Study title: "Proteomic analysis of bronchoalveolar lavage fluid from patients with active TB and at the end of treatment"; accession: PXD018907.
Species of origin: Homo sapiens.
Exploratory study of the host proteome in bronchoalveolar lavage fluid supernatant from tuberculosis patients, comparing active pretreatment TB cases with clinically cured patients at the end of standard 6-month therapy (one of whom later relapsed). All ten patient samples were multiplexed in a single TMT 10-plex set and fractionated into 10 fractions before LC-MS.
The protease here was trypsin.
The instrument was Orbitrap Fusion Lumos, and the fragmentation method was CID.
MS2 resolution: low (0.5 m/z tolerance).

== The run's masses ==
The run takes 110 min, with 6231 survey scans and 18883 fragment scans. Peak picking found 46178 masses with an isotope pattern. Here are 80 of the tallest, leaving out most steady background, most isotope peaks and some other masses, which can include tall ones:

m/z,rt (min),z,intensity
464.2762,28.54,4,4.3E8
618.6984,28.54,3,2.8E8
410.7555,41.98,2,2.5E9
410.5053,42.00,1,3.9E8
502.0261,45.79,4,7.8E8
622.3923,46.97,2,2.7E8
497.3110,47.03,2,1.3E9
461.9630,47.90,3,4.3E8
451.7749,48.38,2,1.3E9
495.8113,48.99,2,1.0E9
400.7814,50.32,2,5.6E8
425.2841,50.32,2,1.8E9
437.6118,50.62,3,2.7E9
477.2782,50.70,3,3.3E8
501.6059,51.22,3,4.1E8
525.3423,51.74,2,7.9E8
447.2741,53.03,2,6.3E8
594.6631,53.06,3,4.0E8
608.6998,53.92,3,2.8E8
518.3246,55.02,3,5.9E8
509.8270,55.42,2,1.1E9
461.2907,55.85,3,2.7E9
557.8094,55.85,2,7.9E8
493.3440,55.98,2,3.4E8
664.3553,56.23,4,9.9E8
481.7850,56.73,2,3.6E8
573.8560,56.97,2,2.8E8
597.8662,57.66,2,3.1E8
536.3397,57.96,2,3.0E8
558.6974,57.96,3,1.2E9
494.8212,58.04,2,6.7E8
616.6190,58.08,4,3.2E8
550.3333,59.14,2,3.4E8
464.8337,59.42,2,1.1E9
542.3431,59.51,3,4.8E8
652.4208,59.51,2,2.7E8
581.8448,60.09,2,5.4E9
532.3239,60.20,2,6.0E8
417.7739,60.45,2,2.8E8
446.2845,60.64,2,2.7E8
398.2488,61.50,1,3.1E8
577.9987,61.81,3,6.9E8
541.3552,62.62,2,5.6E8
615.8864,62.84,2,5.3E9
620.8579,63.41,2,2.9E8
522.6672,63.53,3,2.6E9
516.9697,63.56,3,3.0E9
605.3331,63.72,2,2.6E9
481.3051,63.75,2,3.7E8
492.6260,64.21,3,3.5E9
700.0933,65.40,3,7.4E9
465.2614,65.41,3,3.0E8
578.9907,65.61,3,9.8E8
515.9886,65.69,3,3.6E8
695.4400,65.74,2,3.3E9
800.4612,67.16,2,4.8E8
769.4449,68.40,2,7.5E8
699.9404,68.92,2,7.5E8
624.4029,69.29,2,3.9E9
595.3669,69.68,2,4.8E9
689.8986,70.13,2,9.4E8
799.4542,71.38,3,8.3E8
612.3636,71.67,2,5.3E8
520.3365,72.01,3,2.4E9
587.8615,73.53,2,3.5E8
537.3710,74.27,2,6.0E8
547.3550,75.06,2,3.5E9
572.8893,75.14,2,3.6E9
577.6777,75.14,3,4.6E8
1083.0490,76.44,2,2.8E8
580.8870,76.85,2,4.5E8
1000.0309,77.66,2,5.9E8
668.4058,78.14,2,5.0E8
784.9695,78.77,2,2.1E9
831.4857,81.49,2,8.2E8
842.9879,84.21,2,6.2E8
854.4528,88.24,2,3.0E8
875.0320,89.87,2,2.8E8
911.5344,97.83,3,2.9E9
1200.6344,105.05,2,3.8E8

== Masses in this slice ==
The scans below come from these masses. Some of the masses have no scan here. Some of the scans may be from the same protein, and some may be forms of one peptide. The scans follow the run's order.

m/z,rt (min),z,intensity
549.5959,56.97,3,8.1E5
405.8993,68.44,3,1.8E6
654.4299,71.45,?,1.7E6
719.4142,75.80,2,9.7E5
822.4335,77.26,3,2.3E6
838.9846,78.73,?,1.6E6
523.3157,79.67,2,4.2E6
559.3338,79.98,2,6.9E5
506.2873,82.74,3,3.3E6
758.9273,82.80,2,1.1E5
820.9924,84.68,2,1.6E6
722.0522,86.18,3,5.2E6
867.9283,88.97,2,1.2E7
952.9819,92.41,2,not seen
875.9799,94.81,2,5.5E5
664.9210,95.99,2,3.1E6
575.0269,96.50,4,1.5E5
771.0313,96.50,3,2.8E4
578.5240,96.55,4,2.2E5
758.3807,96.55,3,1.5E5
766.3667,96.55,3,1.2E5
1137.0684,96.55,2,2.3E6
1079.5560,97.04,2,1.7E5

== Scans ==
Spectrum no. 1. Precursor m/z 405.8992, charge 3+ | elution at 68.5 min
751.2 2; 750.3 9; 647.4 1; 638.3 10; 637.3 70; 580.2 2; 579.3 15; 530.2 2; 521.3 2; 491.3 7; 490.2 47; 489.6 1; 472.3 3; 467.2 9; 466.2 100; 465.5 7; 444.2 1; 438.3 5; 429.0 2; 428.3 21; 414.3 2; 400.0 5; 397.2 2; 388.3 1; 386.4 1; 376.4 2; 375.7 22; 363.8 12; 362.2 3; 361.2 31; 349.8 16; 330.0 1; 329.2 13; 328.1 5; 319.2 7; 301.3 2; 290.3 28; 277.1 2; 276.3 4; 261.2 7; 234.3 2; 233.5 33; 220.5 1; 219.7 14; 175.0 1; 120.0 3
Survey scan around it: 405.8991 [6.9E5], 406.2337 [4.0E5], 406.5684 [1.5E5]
Peak assignments: 120.0 Imm-F, 233.5 b2++, 290.3 b3++, 301.3 a1, 319.2 y4++, 329.2 b1, 361.2 y2, 362.2 y2 iso1, 363.8 b4++, 375.7 y5++, 400.0 parent-H2O+++, 428.3 b5++, 438.3 a2, 466.2 b2, 467.2 b2 iso1, 472.3 y3-H2O, 490.2 y3, 491.3 y3 iso1, 521.3 b6++, 579.3 b3, 580.2 b3 iso1, 637.3 y4, 638.3 y4 iso1, 750.3 y5, 751.2 y5 iso1
Proposed peptides:
1) (+229.16)-VHLFEWR: near certain
From: Alpha-amylase 1A (AMY1A, P0DUB6) (or a close relative)

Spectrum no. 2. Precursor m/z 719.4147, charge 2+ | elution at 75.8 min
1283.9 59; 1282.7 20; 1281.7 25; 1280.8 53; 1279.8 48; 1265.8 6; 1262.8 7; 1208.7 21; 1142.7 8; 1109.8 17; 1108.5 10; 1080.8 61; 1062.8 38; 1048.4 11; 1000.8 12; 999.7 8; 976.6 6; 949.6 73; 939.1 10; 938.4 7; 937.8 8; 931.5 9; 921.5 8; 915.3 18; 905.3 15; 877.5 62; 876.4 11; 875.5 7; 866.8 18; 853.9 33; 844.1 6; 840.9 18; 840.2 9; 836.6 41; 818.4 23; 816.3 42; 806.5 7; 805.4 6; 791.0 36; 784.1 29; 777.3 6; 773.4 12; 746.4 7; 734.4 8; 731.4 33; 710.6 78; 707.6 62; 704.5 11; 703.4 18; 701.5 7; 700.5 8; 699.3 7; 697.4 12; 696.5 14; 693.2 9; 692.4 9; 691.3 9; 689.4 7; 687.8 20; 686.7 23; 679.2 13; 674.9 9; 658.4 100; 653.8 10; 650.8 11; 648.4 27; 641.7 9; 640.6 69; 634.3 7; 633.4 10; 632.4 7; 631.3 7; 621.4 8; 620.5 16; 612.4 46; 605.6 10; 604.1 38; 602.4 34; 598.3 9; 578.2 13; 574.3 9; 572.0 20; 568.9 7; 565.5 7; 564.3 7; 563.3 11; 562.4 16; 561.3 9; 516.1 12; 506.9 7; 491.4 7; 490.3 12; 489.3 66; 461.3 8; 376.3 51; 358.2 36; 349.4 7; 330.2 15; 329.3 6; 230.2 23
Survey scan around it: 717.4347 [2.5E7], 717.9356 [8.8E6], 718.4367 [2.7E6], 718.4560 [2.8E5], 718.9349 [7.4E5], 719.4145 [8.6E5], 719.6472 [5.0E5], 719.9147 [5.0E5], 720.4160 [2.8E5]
Peak assignments: 330.2 a1, 358.2 b1, 376.3 y1, 461.3 a2, 489.3 b2 or y2, 574.3 a3, 602.4 b3, 620.5 y3, 621.4 y3 iso1, 689.4 y4-H2O, 707.6 y4, 710.6 parent-H2O++, 731.4 b4, 818.4 b5, 836.6 y5, 931.5 b6-H2O, 949.6 y6, 1080.8 y7
Proposed peptides:
1) (+229.16)-QMLESMIK(+229.16): near certain
From: Pyruvate kinase PKM (PKM, P14618)

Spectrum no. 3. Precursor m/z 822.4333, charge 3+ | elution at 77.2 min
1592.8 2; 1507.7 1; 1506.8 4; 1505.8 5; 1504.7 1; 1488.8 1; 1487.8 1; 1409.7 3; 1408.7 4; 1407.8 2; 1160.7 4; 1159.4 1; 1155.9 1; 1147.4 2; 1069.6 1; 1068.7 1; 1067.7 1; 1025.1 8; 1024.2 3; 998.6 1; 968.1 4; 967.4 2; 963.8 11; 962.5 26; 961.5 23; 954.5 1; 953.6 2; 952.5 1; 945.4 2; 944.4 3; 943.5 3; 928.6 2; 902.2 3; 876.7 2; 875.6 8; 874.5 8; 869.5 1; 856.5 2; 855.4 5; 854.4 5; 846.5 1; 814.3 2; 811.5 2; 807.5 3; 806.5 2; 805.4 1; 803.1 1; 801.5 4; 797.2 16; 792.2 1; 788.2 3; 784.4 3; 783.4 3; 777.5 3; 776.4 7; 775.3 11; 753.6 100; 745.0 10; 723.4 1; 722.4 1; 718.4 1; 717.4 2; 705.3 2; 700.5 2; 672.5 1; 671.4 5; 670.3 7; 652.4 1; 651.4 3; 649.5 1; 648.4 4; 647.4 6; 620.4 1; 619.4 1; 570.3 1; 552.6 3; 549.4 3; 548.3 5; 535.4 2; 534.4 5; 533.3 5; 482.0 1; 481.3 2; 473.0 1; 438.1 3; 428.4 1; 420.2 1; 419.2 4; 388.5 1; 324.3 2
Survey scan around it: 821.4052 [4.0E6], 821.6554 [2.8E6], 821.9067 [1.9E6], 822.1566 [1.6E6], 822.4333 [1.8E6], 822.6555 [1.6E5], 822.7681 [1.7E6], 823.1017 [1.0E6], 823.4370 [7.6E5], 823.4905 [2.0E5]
Peak assignments: 419.2 y3, 420.2 y3 iso1, 533.3 y4, 548.3 b4, 647.4 b5, 670.3 y5, 775.3 b6, 783.4 y6, 797.2 b14-H2O++, 806.5 b14++, 854.4 y7, 874.5 b7, 943.5 b8-H2O, 953.6 y8, 954.5 y8 iso1, 961.5 b8, 1024.2 b18++, 1407.8 y12, 1504.7 y13
Proposed peptides:
1) (+229.16)-GFGGVQVSPPNENVAIHNPFR: near certain
From: Alpha-amylase 1A (AMY1A, P0DUB6) (or a close relative)

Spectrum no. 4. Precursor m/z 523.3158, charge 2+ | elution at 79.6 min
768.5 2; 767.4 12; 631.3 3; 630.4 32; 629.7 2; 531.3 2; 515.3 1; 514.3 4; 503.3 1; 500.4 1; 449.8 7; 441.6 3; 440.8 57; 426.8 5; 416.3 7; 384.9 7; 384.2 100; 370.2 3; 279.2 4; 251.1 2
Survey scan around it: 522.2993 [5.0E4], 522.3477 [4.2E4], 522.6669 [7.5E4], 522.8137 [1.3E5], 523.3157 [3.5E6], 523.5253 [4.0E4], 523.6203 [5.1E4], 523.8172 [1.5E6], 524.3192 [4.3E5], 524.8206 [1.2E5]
Peak assignments: 279.2 y2, 384.2 b5++, 416.3 y3, 440.8 b6++, 503.3 a3, 531.3 b3, 630.4 b4, 631.3 b4 iso1, 767.4 b5, 768.5 b5 iso1
Proposed peptides:
1) (+229.16)-TSIVHLF: near certain
From: Alpha-amylase 1A (AMY1A, P0DUB6) (or a close relative)

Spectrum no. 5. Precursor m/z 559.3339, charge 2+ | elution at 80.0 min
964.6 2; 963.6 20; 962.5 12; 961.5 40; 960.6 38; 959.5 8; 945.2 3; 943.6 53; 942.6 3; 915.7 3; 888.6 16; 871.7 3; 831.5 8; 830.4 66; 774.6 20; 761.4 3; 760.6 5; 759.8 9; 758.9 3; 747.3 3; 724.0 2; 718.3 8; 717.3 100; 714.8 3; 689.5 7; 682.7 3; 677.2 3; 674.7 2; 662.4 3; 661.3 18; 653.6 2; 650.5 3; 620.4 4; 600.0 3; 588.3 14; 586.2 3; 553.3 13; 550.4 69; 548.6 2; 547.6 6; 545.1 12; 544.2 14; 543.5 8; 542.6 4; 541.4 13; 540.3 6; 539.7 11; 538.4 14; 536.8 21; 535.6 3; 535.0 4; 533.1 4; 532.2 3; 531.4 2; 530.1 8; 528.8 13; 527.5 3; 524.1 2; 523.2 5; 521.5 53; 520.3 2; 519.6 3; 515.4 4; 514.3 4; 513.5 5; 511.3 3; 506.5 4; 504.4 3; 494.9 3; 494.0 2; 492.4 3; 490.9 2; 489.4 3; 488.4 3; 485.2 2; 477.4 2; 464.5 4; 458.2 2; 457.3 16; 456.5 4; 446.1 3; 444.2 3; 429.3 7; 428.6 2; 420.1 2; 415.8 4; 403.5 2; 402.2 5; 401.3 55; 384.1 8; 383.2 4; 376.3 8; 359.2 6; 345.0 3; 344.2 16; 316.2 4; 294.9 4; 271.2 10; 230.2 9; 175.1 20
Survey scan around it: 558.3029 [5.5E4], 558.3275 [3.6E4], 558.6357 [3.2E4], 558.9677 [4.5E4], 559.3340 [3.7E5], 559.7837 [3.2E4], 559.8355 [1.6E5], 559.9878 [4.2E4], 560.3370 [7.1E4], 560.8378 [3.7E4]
Peak assignments: 175.1 y1, 271.2 y2-NH3, 316.2 a1, 344.2 b1, 383.2 y3-H2O, 401.3 y3, 402.2 y3 iso1, 429.3 a2, 457.3 b2, 458.2 b2 iso1, 550.4 parent-H2O++, 588.3 b3, 661.3 y5, 662.4 y5 iso1, 717.3 b4, 718.3 b4 iso1, 774.6 y6, 830.4 b5, 831.5 b5 iso1, 943.6 b6
Proposed peptides:
1) (+229.16)-NIMEILR: near certain
From: Fibrinogen alpha chain (FGA, P02671)

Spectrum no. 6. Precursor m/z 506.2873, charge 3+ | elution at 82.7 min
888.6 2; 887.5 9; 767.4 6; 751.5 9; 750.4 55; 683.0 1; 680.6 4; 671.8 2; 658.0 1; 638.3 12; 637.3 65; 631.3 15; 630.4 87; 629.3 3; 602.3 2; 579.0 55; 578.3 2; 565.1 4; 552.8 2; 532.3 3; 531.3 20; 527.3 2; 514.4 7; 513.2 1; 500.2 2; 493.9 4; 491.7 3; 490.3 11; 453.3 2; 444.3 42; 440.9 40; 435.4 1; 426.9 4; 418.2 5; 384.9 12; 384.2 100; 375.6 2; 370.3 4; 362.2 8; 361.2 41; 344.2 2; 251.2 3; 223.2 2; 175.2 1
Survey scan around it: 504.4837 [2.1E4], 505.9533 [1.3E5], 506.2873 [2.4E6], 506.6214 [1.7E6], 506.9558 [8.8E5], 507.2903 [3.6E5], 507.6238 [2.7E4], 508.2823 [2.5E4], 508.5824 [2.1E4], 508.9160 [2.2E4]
Relative to scan 1, the neutral mass is about 301.16 Da heavier. The peaks in common include that scan's y2, y3, y4 and y5. Shifted by that mass, divided by the ion's charge: scan 1's b1 to 630.4 (b4 here), b2 to 767.4 (b5 here), b2++ to 384.2 (b5++ here), b3++ to 440.9 (b6++ here), b4++ to 514.4 (b7++ here).
Peak assignments: 361.2 y2, 362.2 y2 iso1, 384.2 b5++, 418.2 b2, 440.9 b6++, 444.3 y6++, 490.3 y3, 493.9 y7++, 514.4 b7++, 531.3 b3, 532.3 b3 iso1, 579.0 b8++, 630.4 b4, 631.3 b4 iso1, 637.3 y4, 638.3 y4 iso1, 750.4 y5, 751.5 y5 iso1, 767.4 b5, 887.5 y6, 888.6 y6 iso1
Proposed peptides:
1) (+229.16)-TSIVHLFEWR: near certain
From: Alpha-amylase 1A (AMY1A, P0DUB6) (or a close relative)

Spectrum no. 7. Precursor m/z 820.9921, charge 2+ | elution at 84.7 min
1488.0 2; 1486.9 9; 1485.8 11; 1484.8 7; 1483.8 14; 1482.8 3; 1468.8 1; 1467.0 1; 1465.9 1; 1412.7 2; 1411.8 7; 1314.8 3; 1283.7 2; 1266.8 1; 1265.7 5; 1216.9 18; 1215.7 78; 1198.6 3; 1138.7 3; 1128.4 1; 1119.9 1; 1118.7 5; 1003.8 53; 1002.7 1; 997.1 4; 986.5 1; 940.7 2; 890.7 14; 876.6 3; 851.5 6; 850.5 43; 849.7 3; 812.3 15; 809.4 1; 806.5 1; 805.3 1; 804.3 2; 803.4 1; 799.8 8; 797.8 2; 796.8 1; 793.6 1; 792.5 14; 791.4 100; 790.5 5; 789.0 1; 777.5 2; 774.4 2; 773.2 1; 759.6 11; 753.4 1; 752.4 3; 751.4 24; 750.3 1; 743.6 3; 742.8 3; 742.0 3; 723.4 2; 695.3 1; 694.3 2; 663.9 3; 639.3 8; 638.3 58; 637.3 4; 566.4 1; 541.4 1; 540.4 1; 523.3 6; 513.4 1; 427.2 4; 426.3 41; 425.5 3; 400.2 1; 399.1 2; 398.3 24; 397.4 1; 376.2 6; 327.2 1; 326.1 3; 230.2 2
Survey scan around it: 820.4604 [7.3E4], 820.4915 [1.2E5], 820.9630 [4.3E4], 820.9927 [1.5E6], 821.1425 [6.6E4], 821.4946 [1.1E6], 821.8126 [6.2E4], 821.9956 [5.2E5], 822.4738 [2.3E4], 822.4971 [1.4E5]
Peak assignments: 376.2 y1, 398.3 a2, 426.3 b2, 427.2 b2 iso1, 637.3 y3, 638.3 b4, 639.3 b4 iso1, 694.3 y4, 751.4 b5, 752.4 b5 iso1, 774.4 y5-NH3, 791.4 y5, 792.5 y5 iso1, 812.3 parent-H2O++, 850.5 b6, 851.5 b6 iso1, 890.7 y6, 1003.8 y7, 1198.6 y9-NH3, 1215.7 y9, 1216.9 y9 iso1, 1265.7 b10, 1266.8 b10 iso1, 1314.8 y10
Proposed peptides:
1) (+229.16)-PVPDLVPGNFK(+229.16): near certain
From: Fibrinogen alpha chain (FGA, P02671)

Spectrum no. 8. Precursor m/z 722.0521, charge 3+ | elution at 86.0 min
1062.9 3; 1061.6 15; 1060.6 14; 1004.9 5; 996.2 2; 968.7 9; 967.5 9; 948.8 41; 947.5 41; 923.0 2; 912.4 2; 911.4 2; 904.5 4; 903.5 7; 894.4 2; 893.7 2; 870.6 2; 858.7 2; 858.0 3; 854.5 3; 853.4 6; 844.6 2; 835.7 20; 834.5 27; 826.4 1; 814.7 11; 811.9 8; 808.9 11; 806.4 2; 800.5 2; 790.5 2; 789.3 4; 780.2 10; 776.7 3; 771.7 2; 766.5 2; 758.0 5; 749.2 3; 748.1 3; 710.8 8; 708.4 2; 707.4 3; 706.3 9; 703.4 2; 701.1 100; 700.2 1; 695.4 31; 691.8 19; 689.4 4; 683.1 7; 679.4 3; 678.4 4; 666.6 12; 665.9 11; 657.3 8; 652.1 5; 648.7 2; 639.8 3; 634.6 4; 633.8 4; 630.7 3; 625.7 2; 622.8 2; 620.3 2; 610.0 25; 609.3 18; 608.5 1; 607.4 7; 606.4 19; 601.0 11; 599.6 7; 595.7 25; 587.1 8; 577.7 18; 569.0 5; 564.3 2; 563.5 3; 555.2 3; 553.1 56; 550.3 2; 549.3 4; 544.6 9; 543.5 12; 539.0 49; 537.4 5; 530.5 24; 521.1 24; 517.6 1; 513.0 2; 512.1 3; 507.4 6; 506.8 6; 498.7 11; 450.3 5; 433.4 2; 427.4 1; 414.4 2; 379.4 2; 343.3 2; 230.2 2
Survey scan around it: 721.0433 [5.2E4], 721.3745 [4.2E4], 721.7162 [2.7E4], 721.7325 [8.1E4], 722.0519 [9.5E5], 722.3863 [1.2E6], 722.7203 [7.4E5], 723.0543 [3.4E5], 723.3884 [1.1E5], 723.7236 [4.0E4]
Peak assignments: 343.3 b1, 379.4 y3, 450.3 y4, 543.5 b3, 549.3 y5, 550.3 y5 iso1, 553.1 b7++, 606.4 y6, 607.4 y6 iso1, 609.3 b8++, 665.9 b9++, 706.3 b4, 707.4 b4 iso1, 780.2 b11++, 834.5 y8, 853.4 b5, 854.5 b5 iso1, 858.0 b13++, 947.5 y9, 967.5 b6, 1060.6 y10
Proposed peptides:
1) (+229.16)-IAEYM(+15.99)NHLIDIGVAGFR: near certain
From: Alpha-amylase 1A (AMY1A, P0DUB6) (or a close relative)

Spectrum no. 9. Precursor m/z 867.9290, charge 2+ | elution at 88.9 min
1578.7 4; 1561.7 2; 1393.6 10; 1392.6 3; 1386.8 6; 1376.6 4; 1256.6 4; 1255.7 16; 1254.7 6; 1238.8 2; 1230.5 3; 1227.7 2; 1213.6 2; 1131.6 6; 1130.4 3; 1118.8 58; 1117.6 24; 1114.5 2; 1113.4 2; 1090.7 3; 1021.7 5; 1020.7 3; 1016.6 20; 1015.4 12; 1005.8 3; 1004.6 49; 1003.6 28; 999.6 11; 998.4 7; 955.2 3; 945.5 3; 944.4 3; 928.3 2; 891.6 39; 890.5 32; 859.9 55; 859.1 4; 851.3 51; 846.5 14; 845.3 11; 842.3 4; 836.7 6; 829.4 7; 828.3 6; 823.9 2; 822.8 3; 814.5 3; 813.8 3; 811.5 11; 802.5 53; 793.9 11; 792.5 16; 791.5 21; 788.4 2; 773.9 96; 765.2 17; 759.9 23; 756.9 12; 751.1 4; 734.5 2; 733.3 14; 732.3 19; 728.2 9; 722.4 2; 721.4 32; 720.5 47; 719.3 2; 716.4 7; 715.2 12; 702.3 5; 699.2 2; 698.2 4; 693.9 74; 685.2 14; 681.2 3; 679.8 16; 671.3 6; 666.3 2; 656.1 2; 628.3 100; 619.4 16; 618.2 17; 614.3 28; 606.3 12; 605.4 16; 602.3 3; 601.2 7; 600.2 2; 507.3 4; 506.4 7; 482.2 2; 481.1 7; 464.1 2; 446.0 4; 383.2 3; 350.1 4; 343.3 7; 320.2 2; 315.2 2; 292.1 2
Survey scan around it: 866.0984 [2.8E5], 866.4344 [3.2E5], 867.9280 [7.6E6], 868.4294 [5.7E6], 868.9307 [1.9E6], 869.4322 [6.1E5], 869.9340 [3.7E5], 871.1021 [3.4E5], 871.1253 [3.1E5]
Peak assignments: 315.2 a1, 343.3 b1, 350.1 y3, 464.1 y4-NH3, 481.1 y4, 482.2 y4 iso1, 506.4 b2, 600.2 y5-H2O, 601.2 y5-NH3, 602.3 y5-NH3 iso1, 605.4 b3, 618.2 y5, 693.9 b10++, 715.2 y6-NH3, 716.4 y6-NH3 iso1, 720.5 b4, 732.3 y6, 791.5 b5, 828.3 y7-NH3, 845.3 y7, 859.1 parent-H2O++, 859.9 parent-NH3++, 890.5 b6, 944.4 y8, 998.4 y9-NH3, 1003.6 b7, 1015.4 y9, 1117.6 b8, 1130.4 y10, 1254.7 b9, 1392.6 y12
Proposed peptides:
1) (+229.16)-IYVDAVINHMC(+57.02)GN: near certain
From: Alpha-amylase 1A (AMY1A, P0DUB6) (or a close relative)

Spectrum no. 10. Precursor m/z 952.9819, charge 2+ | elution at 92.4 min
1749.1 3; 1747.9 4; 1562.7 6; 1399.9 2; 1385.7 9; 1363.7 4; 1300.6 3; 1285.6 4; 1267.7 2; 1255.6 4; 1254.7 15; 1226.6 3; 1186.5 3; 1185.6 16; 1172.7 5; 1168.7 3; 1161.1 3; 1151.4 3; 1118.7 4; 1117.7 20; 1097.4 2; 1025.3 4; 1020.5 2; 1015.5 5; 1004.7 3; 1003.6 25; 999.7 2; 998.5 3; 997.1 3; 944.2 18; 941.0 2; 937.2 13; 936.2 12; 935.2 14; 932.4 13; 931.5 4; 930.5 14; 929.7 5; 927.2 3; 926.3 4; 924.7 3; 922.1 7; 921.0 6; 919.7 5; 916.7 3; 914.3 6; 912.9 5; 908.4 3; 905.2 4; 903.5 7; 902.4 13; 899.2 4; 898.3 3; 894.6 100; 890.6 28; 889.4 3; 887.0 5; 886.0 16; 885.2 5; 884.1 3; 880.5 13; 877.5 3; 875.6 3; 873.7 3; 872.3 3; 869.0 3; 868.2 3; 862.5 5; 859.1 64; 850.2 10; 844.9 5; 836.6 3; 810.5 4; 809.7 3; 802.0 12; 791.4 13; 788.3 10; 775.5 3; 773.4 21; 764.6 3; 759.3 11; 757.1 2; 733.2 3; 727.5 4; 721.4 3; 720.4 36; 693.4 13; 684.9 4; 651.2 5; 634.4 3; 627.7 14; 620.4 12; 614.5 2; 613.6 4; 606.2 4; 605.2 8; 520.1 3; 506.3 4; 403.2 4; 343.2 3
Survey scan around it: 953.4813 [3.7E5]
Against scan 9, this peptide measures about 170.11 Da heavier. Recurring here: scan 9's b2, b4, b5, b6, b7, b8 and b9. Moved by the same mass: that scan's y4 to 651.2 (y6 here), y5 to 788.3 (y7 here), y6 to 902.4 (y8 here), y7 to 1015.5 (y9 here), y9 to 1185.6 (y11 here).
Peak assignments: 506.3 b2, 651.2 y6, 693.4 b10++, 720.4 b4, 721.4 b4 iso1, 788.3 y7, 791.4 b5, 802.0 b12++, 859.1 b13++, 862.5 a6, 890.6 b6, 894.6 b14++, 902.4 y8, 903.5 y8 iso1, 944.2 parent-H2O++, 998.5 y9-NH3, 1003.6 b7, 1004.7 b7 iso1, 1015.5 y9, 1097.4 y10-NH3, 1117.7 b8, 1118.7 b8 iso1, 1185.6 y11, 1186.5 y11 iso1, 1254.7 b9, 1255.6 b9 iso1, 1300.6 y12, 1385.7 b10, 1562.7 y14
Proposed peptides:
1) (+229.16)-IYVDAVINHMC(+57.02)GNAV: near certain
From: Alpha-amylase 1A (AMY1A, P0DUB6) (or a close relative)

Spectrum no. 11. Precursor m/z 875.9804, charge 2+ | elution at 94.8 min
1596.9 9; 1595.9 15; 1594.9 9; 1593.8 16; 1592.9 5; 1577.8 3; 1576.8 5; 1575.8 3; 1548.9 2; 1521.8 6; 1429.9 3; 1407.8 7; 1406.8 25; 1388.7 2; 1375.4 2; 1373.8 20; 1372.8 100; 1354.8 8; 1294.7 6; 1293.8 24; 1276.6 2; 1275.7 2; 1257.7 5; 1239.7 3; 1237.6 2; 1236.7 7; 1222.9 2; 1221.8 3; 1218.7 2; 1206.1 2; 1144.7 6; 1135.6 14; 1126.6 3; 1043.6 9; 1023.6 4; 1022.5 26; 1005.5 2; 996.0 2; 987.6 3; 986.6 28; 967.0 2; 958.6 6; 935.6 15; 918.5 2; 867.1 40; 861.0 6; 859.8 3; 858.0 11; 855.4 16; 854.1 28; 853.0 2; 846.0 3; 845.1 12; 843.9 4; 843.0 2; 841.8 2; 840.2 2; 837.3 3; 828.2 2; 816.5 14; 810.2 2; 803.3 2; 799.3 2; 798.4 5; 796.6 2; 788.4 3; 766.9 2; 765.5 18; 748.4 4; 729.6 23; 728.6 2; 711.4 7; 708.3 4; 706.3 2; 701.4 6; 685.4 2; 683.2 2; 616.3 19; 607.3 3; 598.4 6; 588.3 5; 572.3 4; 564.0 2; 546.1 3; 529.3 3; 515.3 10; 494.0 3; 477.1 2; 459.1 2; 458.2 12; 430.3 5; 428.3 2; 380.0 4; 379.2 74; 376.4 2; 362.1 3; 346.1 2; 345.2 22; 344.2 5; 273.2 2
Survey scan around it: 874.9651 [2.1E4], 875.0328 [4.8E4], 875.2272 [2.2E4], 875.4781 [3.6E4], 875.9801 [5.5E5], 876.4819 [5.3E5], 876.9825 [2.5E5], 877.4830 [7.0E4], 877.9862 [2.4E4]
Peak assignments: 345.2 b1, 379.2 y3, 380.0 y3 iso1, 430.3 a2, 458.2 b2, 459.1 b2 iso1, 515.3 b3, 588.3 a4, 598.4 b4-H2O, 607.3 y5, 616.3 b4, 701.4 a5, 708.3 y6, 711.4 b5-H2O, 729.6 b5, 748.4 y7-NH3, 765.5 y7, 788.4 a6, 798.4 b6-H2O, 799.3 b6-H2O iso1, 816.5 b6, 855.4 b7-H2O, 867.1 parent-H2O++, 935.6 y9, 958.6 a8, 986.6 b8, 987.6 b8 iso1, 1005.5 y10-NH3, 1022.5 y10, 1023.6 y10 iso1, 1043.6 b9, 1126.6 b10-H2O, 1135.6 y11, 1144.7 b10, 1236.7 y12, 1237.6 y12 iso1, 1239.7 b11-H2O, 1257.7 b11, 1275.7 y13-H2O, 1293.8 y13, 1294.7 y13 iso1, 1354.8 b12-H2O, 1372.8 b12, 1373.8 b12 iso1, 1388.7 y14-H2O, 1406.8 y14, 1407.8 y14 iso1, 1429.9 b13, 1576.8 b14, 1577.8 b14 iso1
Proposed peptides:
1) (+229.16)-DLGTLSGIGTLDGFR: near certain
From: Fibrinogen alpha chain (FGA, P02671)

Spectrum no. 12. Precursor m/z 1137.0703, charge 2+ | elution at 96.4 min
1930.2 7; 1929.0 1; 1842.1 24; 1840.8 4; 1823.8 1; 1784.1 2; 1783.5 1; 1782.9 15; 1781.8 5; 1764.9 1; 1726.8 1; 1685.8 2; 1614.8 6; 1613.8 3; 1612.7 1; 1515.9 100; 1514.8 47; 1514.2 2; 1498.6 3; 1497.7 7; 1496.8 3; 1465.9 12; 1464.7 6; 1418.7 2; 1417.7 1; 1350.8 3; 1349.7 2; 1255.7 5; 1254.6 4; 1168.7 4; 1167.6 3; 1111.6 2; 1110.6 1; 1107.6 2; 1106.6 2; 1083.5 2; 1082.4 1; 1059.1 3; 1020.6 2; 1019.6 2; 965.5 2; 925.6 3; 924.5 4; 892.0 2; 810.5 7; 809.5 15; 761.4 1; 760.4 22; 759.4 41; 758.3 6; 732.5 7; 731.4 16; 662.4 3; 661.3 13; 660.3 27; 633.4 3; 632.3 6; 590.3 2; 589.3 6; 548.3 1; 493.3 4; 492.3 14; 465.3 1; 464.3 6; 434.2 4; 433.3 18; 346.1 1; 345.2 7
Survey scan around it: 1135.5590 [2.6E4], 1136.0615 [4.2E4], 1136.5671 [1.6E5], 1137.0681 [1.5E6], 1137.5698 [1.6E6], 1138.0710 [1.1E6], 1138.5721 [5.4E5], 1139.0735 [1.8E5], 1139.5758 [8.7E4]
Peak assignments: 345.2 b1, 433.3 y2, 434.2 y2 iso1, 464.3 a2, 492.3 b2, 493.3 b2 iso1, 548.3 y3, 589.3 b3, 590.3 b3 iso1, 632.3 a4, 660.3 b4, 661.3 b4 iso1, 662.4 y4, 731.4 a5, 759.4 b5, 760.4 b5 iso1, 809.5 y5, 810.5 y5 iso1, 924.5 y6, 925.6 y6 iso1, 1019.6 b7, 1106.6 b8, 1107.6 b8 iso1, 1110.6 y7, 1167.6 y8, 1254.6 y9, 1349.7 b10, 1464.7 b11, 1496.8 y11-H2O, 1497.7 y11-NH3, 1498.6 y11-NH3 iso1, 1514.8 y11, 1613.8 y12, 1764.9 y14-NH3, 1781.8 y14, 1823.8 b14-NH3, 1840.8 b14
Proposed peptides:
1) (+229.16)-DFPAVPYSGWDFNDGK(+229.16): near certain
From: Alpha-amylase 1A (AMY1A, P0DUB6) (or a close relative)

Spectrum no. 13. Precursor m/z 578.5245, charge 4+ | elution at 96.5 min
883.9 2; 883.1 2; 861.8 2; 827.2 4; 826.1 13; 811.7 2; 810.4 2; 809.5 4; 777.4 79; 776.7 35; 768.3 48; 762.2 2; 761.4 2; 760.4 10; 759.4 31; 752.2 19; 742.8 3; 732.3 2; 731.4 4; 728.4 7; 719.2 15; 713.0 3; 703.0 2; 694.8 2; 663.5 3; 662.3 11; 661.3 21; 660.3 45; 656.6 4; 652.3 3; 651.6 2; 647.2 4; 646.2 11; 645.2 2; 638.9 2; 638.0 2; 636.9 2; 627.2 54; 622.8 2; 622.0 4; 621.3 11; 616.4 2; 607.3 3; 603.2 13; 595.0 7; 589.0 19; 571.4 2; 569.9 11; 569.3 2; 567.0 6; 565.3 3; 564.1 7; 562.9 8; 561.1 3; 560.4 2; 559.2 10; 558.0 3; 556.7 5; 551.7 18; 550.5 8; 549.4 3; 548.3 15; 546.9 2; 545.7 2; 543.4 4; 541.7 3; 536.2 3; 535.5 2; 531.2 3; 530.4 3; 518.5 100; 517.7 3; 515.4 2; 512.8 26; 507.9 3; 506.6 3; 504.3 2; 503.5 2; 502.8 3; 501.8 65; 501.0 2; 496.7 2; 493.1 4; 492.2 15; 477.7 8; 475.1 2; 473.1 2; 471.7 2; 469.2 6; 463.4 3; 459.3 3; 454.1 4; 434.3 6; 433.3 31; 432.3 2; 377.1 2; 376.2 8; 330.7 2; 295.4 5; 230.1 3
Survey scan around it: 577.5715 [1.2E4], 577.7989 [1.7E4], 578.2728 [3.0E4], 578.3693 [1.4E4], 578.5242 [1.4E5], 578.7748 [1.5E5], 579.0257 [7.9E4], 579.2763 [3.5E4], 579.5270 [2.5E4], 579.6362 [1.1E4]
Relative to scan 12, this peptide measures about 37.94 Da heavier. The peaks in common include that scan's b2, b4, b5, y2, y3, y4 and y5.
Peak assignments: 376.2 y1, 377.1 y1 iso1, 433.3 y2, 434.3 y2 iso1, 492.2 b2, 493.1 b2 iso1, 548.3 y3, 549.4 y3 iso1, 603.2 y8++, 660.3 b4, 661.3 b4 iso1, 662.3 y4, 663.5 y4 iso1, 728.4 y10++, 752.2 b11++, 759.4 b5, 760.4 b5 iso1, 776.7 y11++, 809.5 y5, 810.4 y5 iso1
Proposed peptides:
1) (+229.16)-DFPAVPYSGWDFNDGK(+229.16), carrying a calcium ion in place of two protons (+37.947 Da) at an undetermined site: very likely
From: Alpha-amylase 1A (AMY1A, P0DUB6) (or a close relative)

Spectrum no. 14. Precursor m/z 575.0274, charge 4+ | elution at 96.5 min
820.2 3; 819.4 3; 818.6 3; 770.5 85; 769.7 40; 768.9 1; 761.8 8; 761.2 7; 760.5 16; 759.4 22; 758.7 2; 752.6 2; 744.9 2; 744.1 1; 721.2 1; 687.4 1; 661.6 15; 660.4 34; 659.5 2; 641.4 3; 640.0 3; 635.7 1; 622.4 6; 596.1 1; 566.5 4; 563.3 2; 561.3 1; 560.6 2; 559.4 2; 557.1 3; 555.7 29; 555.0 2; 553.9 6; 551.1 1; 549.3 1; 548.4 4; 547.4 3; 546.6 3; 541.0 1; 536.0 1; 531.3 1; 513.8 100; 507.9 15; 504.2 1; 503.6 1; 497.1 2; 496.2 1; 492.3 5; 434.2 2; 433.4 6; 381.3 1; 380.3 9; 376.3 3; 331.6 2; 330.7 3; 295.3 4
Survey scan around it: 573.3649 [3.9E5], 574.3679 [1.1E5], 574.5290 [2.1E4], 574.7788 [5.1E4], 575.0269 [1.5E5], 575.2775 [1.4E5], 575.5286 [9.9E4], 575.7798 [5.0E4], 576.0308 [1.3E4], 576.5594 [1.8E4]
Against scan 12, this peptide measures about 23.95 Da heavier. Shared peaks include that scan's b2, b4, b5, y2 and y3.
Peak assignments: 376.3 y1, 380.3 b5++, 433.4 y2, 434.2 y2 iso1, 492.3 b2, 548.4 y3, 549.3 y3 iso1, 553.9 b8++, 640.0 y9++, 660.4 b4, 661.6 b4 iso1, 744.9 b11++, 759.4 b5, 769.7 y11++, 818.6 b12++, 819.4 y12++
Proposed peptides:
1) (+229.16)-DFPAVPYSGWDFNDGK(+229.16) + an aluminium ion in place of three protons (+23.958 Da) (site open): very likely
From: Alpha-amylase 1A (AMY1A, P0DUB6) (or a close relative)

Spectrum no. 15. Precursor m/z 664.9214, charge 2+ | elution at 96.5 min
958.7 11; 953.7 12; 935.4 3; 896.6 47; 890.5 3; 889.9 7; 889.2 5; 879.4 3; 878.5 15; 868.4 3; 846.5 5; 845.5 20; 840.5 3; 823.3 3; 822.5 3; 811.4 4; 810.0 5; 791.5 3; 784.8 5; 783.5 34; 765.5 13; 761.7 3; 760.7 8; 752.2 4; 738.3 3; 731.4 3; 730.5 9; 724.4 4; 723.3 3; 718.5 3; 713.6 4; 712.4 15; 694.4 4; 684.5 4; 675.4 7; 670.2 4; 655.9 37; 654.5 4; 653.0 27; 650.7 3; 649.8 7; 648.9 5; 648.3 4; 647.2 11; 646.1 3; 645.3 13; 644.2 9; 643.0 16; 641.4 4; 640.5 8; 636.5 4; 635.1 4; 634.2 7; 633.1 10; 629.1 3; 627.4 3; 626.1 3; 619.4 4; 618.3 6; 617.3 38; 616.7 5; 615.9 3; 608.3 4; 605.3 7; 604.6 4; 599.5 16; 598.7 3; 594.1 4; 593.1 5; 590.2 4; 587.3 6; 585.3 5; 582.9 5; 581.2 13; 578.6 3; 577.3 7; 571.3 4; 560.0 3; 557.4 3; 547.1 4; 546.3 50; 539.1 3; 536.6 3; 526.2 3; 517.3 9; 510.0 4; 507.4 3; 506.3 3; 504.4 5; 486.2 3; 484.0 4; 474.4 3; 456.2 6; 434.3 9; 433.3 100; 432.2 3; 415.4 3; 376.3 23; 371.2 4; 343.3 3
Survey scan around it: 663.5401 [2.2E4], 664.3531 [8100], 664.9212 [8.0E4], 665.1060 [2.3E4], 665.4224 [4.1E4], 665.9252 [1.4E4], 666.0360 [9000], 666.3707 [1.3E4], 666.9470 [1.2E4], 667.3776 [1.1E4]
Peak assignments: 371.2 b4, 376.3 y1, 433.3 y2, 434.3 y2 iso1, 546.3 y3, 581.2 b6-H2O, 599.5 b6 or y4-H2O, 617.3 y4, 618.3 y4 iso1, 655.9 parent-H2O++, 712.4 b7, 730.5 y5, 731.4 y5 iso1, 765.5 b8-H2O, 783.5 b8, 845.5 y6, 846.5 y6 iso1, 878.5 b9-H2O, 879.4 b9-H2O iso1, 896.6 b9, 953.7 b10, 958.7 y7
Proposed peptides:
1) LSGLLDLALGK(+229.16): near certain
From: Alpha-amylase 1A (AMY1A, P0DUB6)

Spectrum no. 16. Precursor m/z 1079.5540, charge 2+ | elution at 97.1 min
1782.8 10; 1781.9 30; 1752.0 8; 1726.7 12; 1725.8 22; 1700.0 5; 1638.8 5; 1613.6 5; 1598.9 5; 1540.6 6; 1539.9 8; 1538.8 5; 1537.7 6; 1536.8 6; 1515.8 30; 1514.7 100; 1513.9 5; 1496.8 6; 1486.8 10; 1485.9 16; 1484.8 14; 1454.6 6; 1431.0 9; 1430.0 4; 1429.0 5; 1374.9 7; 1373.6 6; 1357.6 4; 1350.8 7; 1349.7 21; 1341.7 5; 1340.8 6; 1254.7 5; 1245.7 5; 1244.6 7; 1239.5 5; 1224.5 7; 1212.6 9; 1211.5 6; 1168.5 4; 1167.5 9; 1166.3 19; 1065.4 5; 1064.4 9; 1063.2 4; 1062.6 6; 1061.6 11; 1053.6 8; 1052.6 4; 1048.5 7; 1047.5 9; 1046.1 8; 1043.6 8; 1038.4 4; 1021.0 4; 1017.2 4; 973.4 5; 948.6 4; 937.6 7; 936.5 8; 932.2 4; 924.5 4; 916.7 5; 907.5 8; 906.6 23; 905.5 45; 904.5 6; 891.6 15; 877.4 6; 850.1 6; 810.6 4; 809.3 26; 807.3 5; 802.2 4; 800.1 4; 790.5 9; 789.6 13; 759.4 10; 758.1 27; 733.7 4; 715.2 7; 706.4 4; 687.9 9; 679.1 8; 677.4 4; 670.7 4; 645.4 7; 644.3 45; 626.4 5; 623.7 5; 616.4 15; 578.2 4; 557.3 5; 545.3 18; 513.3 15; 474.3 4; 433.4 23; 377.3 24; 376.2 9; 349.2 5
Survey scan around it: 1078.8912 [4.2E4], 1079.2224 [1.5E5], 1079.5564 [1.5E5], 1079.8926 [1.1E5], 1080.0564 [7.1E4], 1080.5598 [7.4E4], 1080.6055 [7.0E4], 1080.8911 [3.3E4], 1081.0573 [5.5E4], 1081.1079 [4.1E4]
Against scan 12, this peptide measures about 115.03 Da lighter. The peaks in common include scan 12's y2, y5, y6, y9, y11 and y14. Moved by the same mass: that scan's b2 to 377.3 (b1 here), b3 to 474.3 (b2 here), b4 to 545.3 (b3 here), b5 to 644.3 (b4 here), b7 to 904.5 (b6 here).
Peak assignments: 349.2 a1, 376.2 y1, 377.3 b1, 433.4 y2, 474.3 b2, 545.3 b3, 616.4 a4, 626.4 b4-H2O, 644.3 b4, 645.4 b4 iso1, 758.1 y11++, 809.3 y5, 891.6 y14++, 904.5 b6, 924.5 y6, 973.4 b7-H2O, 1254.7 y9, 1349.7 b10, 1350.8 b10 iso1, 1514.7 y11, 1515.8 y11 iso1, 1725.8 b13, 1726.7 b13 iso1, 1781.9 y14
Proposed peptides:
1) (+229.16)-FPAVPYSGWDFNDGK(+229.16): near certain
From: Alpha-amylase 1A (AMY1A, P0DUB6) (or a close relative)

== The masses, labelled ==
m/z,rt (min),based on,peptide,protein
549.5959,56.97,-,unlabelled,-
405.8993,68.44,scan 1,(+229.16)-VHLFEWR,AMY1A (or a close relative)
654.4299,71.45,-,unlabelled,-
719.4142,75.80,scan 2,(+229.16)-QMLESMIK(+229.16),PKM
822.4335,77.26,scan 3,(+229.16)-GFGGVQVSPPNENVAIHNPFR,AMY1A (or a close relative)
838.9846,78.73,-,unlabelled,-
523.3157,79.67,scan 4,(+229.16)-TSIVHLF,AMY1A (or a close relative)
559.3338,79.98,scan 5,(+229.16)-NIMEILR,FGA
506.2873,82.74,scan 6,(+229.16)-TSIVHLFEWR,AMY1A (or a close relative)
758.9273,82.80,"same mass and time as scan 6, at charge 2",(+229.16)-TSIVHLFEWR,AMY1A (or a close relative)
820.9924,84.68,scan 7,(+229.16)-PVPDLVPGNFK(+229.16),FGA
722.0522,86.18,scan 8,(+229.16)-IAEYM(+15.99)NHLIDIGVAGFR,AMY1A (or a close relative)
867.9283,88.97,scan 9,(+229.16)-IYVDAVINHMC(+57.02)GN,AMY1A (or a close relative)
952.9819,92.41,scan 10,(+229.16)-IYVDAVINHMC(+57.02)GNAV,AMY1A (or a close relative)
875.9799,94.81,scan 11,(+229.16)-DLGTLSGIGTLDGFR,FGA
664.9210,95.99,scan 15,LSGLLDLALGK(+229.16),AMY1A
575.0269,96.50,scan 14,"(+229.16)-DFPAVPYSGWDFNDGK(+229.16), carrying an aluminium ion in place of three protons (+23.958 Da) at an undetermined site",AMY1A (or a close relative)
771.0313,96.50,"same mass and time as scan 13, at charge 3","(+229.16)-DFPAVPYSGWDFNDGK(+229.16) and a calcium ion in place of two protons (+37.947 Da), position not fixed by the fragments",AMY1A (or a close relative)
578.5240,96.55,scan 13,(+229.16)-DFPAVPYSGWDFNDGK(+229.16) with a calcium ion in place of two protons (+37.947 Da); the site is not settled,AMY1A (or a close relative)
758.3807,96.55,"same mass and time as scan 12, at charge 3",(+229.16)-DFPAVPYSGWDFNDGK(+229.16),AMY1A (or a close relative)
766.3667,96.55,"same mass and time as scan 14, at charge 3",(+229.16)-DFPAVPYSGWDFNDGK(+229.16) + an aluminium ion in place of three protons (+23.958 Da) (site open),AMY1A (or a close relative)
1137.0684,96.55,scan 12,(+229.16)-DFPAVPYSGWDFNDGK(+229.16),AMY1A (or a close relative)
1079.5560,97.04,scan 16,(+229.16)-FPAVPYSGWDFNDGK(+229.16),AMY1A (or a close relative)

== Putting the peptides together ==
- Scans 1, 3, 4, 6, 8, 9, 10, 12, 13, 14, 15 and 16: 10 peptides of Alpha-amylase 1A (AMY1A, P0DUB6). These scans cover residues 26-35, 51-71, 108-122, 140-155, 177-187 and 194-210 of its 511 residues. 9 of the peptides could also come from a close relative.
- Scans 5, 7 and 11: 3 peptides of Fibrinogen alpha chain (FGA, P02671). These scans cover residues 108-114, 228-238 and 496-510 of its 866 residues.